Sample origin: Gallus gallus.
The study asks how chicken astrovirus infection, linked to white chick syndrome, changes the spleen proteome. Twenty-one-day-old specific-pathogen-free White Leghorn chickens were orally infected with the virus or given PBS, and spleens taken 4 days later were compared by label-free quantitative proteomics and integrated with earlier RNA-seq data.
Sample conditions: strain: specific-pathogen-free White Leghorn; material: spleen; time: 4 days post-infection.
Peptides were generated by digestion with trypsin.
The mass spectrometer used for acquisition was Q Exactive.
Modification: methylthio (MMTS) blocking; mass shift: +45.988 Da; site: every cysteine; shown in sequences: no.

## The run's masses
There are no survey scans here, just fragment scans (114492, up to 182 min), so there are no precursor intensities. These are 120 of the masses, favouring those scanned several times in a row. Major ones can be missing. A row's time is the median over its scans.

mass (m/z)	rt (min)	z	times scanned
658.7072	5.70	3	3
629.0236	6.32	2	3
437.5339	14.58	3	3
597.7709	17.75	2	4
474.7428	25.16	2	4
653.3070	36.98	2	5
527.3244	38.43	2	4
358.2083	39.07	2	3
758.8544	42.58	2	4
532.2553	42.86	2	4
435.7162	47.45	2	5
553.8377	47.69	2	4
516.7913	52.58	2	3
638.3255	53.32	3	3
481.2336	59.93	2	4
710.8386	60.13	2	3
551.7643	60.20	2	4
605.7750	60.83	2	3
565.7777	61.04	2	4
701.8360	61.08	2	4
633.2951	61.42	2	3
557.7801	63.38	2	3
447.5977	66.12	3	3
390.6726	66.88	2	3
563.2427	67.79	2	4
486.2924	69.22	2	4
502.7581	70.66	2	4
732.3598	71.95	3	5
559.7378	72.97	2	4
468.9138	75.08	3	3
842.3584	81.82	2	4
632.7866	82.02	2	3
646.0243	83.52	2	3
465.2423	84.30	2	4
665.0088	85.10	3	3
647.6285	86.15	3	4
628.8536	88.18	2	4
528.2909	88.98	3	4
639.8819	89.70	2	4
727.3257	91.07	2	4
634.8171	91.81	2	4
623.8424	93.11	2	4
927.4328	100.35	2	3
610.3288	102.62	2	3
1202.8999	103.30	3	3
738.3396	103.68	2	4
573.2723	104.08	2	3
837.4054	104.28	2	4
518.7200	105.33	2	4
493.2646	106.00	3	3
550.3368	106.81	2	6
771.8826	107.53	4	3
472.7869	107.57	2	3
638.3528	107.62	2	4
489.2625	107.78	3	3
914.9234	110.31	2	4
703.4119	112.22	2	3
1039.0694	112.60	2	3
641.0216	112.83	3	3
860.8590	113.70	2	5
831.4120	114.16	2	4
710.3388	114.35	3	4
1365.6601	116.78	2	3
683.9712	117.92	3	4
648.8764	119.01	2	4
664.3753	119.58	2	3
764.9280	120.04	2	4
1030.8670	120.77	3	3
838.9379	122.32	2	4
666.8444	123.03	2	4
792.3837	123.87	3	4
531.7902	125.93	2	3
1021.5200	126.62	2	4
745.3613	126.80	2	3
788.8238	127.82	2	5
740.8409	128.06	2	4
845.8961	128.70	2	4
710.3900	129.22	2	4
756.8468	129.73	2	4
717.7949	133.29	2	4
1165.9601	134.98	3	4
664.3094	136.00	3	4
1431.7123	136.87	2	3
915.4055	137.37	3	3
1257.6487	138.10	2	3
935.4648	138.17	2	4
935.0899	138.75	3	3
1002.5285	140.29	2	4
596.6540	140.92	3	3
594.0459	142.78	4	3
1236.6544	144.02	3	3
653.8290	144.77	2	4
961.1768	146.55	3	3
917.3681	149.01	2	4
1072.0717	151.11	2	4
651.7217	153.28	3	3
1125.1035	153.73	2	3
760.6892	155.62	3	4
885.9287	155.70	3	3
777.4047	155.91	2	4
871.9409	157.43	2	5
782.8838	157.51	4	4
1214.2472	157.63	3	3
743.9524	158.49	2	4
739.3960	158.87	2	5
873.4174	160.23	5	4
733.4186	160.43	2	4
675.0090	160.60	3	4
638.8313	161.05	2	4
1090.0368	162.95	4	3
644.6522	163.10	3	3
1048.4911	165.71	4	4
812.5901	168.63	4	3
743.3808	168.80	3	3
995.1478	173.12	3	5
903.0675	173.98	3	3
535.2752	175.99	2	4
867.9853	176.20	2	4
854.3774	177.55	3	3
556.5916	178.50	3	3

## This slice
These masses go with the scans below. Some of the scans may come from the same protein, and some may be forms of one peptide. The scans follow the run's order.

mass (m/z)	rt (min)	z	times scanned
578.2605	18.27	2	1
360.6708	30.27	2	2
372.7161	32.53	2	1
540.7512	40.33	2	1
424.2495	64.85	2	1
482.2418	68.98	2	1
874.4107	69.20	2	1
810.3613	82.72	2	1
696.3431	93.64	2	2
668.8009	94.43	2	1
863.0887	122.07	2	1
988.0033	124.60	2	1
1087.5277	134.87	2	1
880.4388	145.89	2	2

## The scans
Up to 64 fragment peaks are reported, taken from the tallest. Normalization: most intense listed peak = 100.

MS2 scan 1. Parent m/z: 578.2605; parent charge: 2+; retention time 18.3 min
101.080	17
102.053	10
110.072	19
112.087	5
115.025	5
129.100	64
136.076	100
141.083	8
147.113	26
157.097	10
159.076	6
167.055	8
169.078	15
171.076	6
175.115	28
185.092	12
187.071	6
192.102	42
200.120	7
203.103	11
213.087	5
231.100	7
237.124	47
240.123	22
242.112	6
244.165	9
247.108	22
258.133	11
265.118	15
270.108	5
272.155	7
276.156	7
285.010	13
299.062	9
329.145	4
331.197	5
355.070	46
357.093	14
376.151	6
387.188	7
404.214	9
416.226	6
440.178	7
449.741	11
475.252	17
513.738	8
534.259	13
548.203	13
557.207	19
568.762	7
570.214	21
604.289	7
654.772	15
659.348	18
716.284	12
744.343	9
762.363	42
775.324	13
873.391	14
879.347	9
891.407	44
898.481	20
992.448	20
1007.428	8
Peptide: YTEGTEAQEK (confidence 0.99)
Fragment ions: 136.076: imm(Y) | 147.113: y1 | 237.124: a2 | 247.108: b2-H2O | 265.118: b2 | 276.156: y2 | 329.145: internal EAQ | 376.151: b3-H2O | 387.188: y3-NH3 | 404.214: y3 | 475.252: y4 | 604.289: y5 | 762.363: y7 | 873.391: y8-H2O | 891.407: y8 | 992.448: y9

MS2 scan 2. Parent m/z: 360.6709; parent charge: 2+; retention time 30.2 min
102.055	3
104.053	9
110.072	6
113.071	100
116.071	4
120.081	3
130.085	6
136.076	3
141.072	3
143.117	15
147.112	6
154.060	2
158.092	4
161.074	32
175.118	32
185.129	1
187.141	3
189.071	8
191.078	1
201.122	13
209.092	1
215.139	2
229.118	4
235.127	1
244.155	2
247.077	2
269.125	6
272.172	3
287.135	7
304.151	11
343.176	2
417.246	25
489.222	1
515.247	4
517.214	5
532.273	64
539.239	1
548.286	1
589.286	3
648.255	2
Peptide: no confident match

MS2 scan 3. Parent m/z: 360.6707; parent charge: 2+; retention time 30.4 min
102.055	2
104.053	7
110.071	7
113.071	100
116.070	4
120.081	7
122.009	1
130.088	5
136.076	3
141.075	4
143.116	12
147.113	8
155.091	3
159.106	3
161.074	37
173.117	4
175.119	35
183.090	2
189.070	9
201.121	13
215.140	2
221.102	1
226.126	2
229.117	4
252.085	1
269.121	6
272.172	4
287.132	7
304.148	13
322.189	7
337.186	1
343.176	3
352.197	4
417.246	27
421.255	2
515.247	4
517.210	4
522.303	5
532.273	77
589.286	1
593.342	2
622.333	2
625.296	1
Peptide: no reliable match

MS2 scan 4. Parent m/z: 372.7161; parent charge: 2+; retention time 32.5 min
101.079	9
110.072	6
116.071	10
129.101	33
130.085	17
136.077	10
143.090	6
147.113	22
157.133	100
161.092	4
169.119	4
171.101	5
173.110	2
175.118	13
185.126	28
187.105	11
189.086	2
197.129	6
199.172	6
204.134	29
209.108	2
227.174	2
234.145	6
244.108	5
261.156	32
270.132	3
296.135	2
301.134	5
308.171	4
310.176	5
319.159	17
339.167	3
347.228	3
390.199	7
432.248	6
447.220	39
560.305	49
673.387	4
Peptide: ALLGEGGK (confidence 0.98)
Fragment ions: 129.101: y1-H2O | 130.085: y1-NH3 | 147.113: y1 | 157.133: a2 | 185.126: b2 | 187.105: y2-NH3 | 204.134: y2 | 227.174: internal LL | 261.156: y3 | 390.199: y4 | 447.220: y5 | 560.305: y6 | 673.387: y7

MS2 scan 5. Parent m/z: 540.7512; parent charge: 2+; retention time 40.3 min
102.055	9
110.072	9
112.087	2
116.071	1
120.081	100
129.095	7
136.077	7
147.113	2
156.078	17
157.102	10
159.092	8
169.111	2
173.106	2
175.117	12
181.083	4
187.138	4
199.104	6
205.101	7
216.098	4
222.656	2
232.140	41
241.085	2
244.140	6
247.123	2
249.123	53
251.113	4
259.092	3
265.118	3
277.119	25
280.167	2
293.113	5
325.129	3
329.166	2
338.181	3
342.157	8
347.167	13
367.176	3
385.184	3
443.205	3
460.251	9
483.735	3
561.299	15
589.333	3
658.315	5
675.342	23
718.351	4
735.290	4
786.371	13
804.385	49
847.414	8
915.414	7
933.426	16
Peptide: FEENTLDGR (confidence 0.99)
Fragment ions: 102.055: imm(E) | 112.087: imm(R-NH3) | 120.081: imm(F) | 175.117: y1 | 216.098: internal NT | 232.140: y2 | 249.123: a2 | 259.092: internal EE | 277.119: b2 | 329.166: y6-H2O++ | 347.167: y3 | 460.251: y4 | 561.299: y5 | 658.315: y6-NH3 | 675.342: y6 | 786.371: y7-H2O | 804.385: y7 | 915.414: y8-H2O | 933.426: y8

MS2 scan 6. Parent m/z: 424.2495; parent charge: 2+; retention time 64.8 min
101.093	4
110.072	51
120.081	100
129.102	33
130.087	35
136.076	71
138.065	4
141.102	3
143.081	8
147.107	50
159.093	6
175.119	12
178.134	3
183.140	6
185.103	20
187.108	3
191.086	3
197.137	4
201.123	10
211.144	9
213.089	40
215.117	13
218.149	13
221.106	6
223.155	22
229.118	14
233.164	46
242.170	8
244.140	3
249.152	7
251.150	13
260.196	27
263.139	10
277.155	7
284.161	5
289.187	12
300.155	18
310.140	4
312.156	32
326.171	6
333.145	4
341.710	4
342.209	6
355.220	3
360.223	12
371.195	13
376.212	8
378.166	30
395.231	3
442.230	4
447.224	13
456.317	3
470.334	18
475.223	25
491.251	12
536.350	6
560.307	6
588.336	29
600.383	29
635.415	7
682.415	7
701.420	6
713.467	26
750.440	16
Peptide: PDVYIIK (confidence 0.95)
Fragment ions: 129.102: y1-H2O | 130.087: y1-NH3 | 136.076: imm(Y) | 213.089: b2 | 260.196: y2 | 284.161: a3 | 312.156: b3 | 378.166: internal DVY | 447.224: a4 | 475.223: b4 | 491.251: internal DVYI | 536.350: y4 | 635.415: y5 | 750.440: y6

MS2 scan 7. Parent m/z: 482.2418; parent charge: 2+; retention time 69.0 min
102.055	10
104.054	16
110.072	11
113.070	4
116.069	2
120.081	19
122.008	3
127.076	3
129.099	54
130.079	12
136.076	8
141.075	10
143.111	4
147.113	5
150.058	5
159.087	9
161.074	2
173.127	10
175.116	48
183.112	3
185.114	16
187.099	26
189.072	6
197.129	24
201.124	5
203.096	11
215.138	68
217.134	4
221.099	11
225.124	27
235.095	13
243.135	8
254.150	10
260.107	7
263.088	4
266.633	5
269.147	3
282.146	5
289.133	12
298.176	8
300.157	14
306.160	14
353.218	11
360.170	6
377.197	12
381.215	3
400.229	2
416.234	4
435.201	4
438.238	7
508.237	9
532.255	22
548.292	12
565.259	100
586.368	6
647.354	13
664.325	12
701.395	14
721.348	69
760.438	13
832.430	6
Peptide: ELGVGMAMR (confidence 0.99)
Fragment ions: 102.055: a1 | 104.054: imm(M) | 175.116: y1 | 215.138: a2 | 225.124: b2-H2O | 243.135: b2 | 260.107: internal GMA | 282.146: b3-H2O | 289.133: y2-NH3 | 300.157: b3 | 306.160: y2 | 360.170: y3-NH3 | 377.197: y3 | 381.215: b4-H2O | 438.238: b5-H2O | 508.237: y4 | 565.259: y5 | 664.325: y6 | 721.348: y7

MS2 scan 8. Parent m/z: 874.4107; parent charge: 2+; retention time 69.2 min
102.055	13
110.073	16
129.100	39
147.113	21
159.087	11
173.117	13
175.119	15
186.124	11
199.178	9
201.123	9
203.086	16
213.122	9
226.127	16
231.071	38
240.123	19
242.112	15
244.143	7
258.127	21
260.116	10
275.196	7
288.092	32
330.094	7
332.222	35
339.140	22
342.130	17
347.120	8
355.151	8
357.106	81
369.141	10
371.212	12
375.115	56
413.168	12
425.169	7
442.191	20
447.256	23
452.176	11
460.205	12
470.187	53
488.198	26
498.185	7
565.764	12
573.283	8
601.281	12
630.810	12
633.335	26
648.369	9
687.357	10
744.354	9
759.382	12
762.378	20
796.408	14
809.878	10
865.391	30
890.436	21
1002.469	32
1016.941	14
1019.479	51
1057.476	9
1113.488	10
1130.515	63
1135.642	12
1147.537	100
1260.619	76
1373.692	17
Peptide: DDGSLIQEQEWDGKK (confidence 0.99)
Fragment ions: 102.055: imm(E) | 147.113: y1 | 186.124: internal GK | 201.123: internal SL | 347.120: a4 | 357.106: b4-H2O | 375.115: b4 | 447.256: y4 | 460.205: a5 | 470.187: b5-H2O | 488.198: b5 | 565.764: y9-NH3++ | 601.281: b6 | 630.810: y10++ | 633.335: y5 | 687.357: y11++ | 759.382: y13++ | 762.378: y6 | 890.436: y7 | 1019.479: y8 | 1130.515: y9-NH3 | 1147.537: y9 | 1260.619: y10

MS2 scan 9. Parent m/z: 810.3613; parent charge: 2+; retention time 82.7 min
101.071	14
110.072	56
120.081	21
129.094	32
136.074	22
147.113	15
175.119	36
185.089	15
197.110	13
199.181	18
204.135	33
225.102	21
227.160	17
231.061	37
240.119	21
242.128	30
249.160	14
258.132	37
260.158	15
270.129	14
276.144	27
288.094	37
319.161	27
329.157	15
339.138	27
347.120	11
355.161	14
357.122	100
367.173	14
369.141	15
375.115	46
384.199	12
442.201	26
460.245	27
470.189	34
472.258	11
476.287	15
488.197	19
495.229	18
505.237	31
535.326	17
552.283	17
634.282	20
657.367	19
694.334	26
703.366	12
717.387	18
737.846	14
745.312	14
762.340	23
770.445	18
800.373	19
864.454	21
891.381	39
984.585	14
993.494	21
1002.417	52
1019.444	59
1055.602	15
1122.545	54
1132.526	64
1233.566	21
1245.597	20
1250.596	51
Against scan 8, this peptide measures about 128.10 Da lighter. Shared peaks include that scan's b4, b5 and y1. Moved by the same mass: scan 8's y4 to 319.161 (y3 here), y5 to 505.237 (y4 here), y6 to 634.282 (y5 here), y7 to 762.340 (y6 here), y8 to 891.381 (y7 here).
Peptide: DDGSLIQEQEWDGK (confidence 0.99)
Fragment ions: 101.071: imm(Q) | 147.113: y1 | 204.135: y2 | 231.061: b2 | 319.161: y3 | 347.120: a4 | 375.115: b4 | 470.189: b5-H2O | 488.197: b5 | 505.237: y4 | 634.282: y5 | 745.312: y6-NH3 | 762.340: y6 | 891.381: y7 | 1002.417: y8-NH3 | 1019.444: y8 | 1132.526: y9 | 1245.597: y10

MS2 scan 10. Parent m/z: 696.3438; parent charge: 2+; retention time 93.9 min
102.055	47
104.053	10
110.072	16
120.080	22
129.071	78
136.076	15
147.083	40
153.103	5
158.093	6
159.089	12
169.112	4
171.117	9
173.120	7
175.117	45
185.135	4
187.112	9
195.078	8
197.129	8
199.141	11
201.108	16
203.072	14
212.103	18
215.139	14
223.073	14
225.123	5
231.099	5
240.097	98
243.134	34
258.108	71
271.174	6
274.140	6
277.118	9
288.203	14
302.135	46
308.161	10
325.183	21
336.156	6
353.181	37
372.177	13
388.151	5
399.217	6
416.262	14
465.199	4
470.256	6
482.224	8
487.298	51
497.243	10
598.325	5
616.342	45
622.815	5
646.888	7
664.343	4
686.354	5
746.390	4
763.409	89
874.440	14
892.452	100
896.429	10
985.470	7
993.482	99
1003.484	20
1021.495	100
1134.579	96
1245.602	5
Peptide: EQLEEFEAQLR (confidence 0.99)
Fragment ions: 102.055: a1 | 120.080: imm(F) | 158.093: y1-NH3 | 175.117: y1 | 215.139: internal LE-CO | 225.123: internal LE-H2O | 240.097: b2-H2O | 243.134: internal LE | 258.108: b2 | 271.174: y2-NH3 | 277.118: internal EF | 288.203: y2 | 353.181: b3-H2O | 372.177: internal LEE | 416.262: y3 | 482.224: b4-H2O | 487.298: y4 | 598.325: y5-H2O | 616.342: y5 | 622.815: y10-H2O++ | 746.390: y6-NH3 | 763.409: y6 | 874.440: y7-H2O | 892.452: y7 | 1003.484: y8-H2O | 1021.495: y8 | 1134.579: y9 | 1245.602: y10-NH3

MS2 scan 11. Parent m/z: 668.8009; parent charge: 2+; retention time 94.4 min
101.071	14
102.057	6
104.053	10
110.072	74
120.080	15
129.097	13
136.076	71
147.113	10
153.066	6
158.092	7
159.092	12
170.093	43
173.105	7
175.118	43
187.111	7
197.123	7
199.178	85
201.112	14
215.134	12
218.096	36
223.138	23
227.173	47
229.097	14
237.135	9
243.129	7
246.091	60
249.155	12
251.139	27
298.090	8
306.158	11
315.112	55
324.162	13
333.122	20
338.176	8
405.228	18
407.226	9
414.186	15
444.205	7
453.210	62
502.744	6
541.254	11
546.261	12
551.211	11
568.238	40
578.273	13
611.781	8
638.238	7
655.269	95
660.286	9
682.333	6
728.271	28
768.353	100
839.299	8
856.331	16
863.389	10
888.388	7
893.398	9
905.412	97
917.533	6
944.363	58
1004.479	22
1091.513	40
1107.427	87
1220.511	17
Peptide: NMSVHLSPCFR (confidence 0.99)
Fragment ions: 104.053: imm(M) | 110.072: imm(H) | 120.080: imm(F) | 158.092: y1-NH3 | 175.118: y1 | 218.096: a2 | 237.135: internal VH | 246.091: b2 | 315.112: b3-H2O | 333.122: b3 | 444.205: y7-H2O++ | 453.210: y7++ | 502.744: y8++ | 546.261: y9++ | 551.211: y4-NH3 | 568.238: y4 | 611.781: y10++ | 638.238: y5-NH3 | 655.269: y5 | 660.286: prec-NH3++ | 682.333: b6 | 768.353: y6 | 888.388: y7-NH3 | 905.412: y7 | 1004.479: y8 | 1091.513: y9

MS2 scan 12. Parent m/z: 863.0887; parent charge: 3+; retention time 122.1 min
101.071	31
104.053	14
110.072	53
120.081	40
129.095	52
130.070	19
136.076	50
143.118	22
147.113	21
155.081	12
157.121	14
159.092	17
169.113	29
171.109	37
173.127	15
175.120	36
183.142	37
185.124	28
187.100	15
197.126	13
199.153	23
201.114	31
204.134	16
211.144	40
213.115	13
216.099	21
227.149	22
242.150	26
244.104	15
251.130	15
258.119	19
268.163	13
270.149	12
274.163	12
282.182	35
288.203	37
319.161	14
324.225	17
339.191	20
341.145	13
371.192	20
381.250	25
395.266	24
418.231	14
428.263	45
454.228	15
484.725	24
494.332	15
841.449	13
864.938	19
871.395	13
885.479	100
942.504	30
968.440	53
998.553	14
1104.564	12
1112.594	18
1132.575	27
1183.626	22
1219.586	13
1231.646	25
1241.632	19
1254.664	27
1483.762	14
Peptide: LLGHWVYIMGASQYPPHMAEMR (confidence 0.40); else other (confidence 0.60)
Fragment ions: 101.071: imm(Q) | 104.053: imm(M) | 110.072: imm(H) | 136.076: imm(Y) | 159.092: imm(W) | 175.120: y1 | 484.725: y8++ | 871.395: y7 | 968.440: y8 | 1241.632: b11

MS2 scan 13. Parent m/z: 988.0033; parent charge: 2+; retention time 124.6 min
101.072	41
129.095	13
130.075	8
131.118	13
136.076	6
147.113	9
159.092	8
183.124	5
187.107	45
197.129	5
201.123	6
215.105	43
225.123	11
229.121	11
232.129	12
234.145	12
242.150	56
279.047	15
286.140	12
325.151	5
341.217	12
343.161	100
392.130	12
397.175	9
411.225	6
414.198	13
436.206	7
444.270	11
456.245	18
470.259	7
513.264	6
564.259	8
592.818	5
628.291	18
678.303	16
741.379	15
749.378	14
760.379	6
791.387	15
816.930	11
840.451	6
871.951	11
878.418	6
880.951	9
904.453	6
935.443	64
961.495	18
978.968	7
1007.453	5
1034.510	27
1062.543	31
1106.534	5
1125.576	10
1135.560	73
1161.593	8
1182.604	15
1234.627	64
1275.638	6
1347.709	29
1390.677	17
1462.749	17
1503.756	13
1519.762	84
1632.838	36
Peptide: DVQIGDIVTVGECRPLSK (confidence 0.99)
Fragment ions: 101.072: imm(Q) | 147.113: y1 | 187.107: a2 | 201.123: internal VT | 215.105: b2 | 234.145: y2 | 279.047: internal EC | 286.140: internal IGD | 325.151: b3-H2O | 343.161: b3 | 414.198: internal QIGD | 456.245: b4 | 513.264: b5 | 628.291: b6 | 741.379: b7 | 749.378: y6 | 760.379: y14++ | 816.930: y15++ | 840.451: b8 | 871.951: y16-H2O++ | 878.418: y7 | 880.951: y16++ | 935.443: y8 | 1034.510: y9 | 1135.560: y10 | 1234.627: y11 | 1347.709: y12 | 1462.749: y13 | 1519.762: y14 | 1632.838: y15
Probable co-eluting peptide: LQVELDNVTGLLNQSDSK (2+), giving 242.150: b2 | 341.217: b3 | 436.206: y4 | 470.259: b4 | 564.259: y5 | 678.303: y6 | 791.387: y7 | 961.495: y9 | 1062.543: y10 | 1390.677: y13 | 1503.756: y14

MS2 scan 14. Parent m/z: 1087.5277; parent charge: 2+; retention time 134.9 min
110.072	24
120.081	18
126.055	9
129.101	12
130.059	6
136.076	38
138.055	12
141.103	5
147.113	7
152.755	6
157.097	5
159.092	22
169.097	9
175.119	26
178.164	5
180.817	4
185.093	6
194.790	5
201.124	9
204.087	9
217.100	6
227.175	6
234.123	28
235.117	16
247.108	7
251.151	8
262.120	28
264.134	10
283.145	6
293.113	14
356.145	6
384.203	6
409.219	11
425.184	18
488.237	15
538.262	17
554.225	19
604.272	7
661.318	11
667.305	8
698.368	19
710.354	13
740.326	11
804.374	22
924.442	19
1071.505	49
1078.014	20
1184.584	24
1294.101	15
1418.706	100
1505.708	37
Peptide: unknown

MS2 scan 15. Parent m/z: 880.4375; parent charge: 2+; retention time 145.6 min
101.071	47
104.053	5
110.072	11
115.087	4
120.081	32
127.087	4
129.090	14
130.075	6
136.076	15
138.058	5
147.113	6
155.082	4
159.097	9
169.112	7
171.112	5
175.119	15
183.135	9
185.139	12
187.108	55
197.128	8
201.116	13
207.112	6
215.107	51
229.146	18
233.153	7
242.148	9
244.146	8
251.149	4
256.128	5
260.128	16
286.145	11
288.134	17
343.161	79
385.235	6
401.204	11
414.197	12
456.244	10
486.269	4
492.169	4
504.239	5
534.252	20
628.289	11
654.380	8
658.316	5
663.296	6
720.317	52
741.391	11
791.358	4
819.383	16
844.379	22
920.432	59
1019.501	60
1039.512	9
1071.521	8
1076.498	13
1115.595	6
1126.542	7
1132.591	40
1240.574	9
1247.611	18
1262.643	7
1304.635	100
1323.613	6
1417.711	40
Relative to scan 13, the neutral mass is about 215.13 Da lighter. Recurring here: that scan's b3, b4 and b6. Shifted by that mass: scan 13's y6 to 534.252 (y4 here), y7 to 663.296 (y5 here), y8 to 720.317 (y6 here), y9 to 819.383 (y7 here), y10 to 920.432 (y8 here).
Peptide: DVQIGDIVTVGECRPL (confidence 0.99)
Fragment ions: 101.071: imm(Q) | 171.112: internal IG | 187.108: a2 | 242.148: internal QI | 343.161: b3 | 414.197: internal QIGD | 456.244: b4 | 492.169: internal GECR | 534.252: y4 | 628.289: b6 | 663.296: y5 | 720.317: y6 | 819.383: y7 | 920.432: y8 | 1019.501: y9 | 1132.591: y10 | 1247.611: y11 | 1304.635: y12 | 1417.711: y13

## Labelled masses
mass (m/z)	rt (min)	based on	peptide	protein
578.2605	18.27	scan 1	YTEGTEAQEK	MAP1A
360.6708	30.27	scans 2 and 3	not assigned	-
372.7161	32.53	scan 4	ALLGEGGK	cRPS11
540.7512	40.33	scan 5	FEENTLDGR	FABP5
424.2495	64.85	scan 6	PDVYIIK	FABP5
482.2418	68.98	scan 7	ELGVGMAMR	FABP5
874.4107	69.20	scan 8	DDGSLIQEQEWDGKK	FABP5
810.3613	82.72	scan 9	DDGSLIQEQEWDGK	FABP5
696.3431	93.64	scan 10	EQLEEFEAQLR	ORM1
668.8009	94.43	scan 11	NMSVHLSPCFR	cRPS11
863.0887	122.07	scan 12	LLGHWVYIMGASQYPPHMAEMR (only a guess)	ORM1, if the peptide is right
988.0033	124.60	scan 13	DVQIGDIVTVGECRPLSK	cRPS11
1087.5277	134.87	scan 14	not assigned	-
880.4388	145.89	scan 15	DVQIGDIVTVGECRPL	cRPS11

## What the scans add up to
- Scans 4, 11, 13 and 15: 4 peptides of Small ribosomal subunit protein uS17 (cRPS11, Q98TH5). These scans cover residues 23-30 and 108-136 of its 158 residues.
- Scans 5, 6, 7, 8 and 9: 5 peptides of Fatty acid binding protein 5 (FABP5, A0A1D5PPQ2). These scans cover residues 181-189, 197-203, 229-237 and 247-261 of its 291 residues.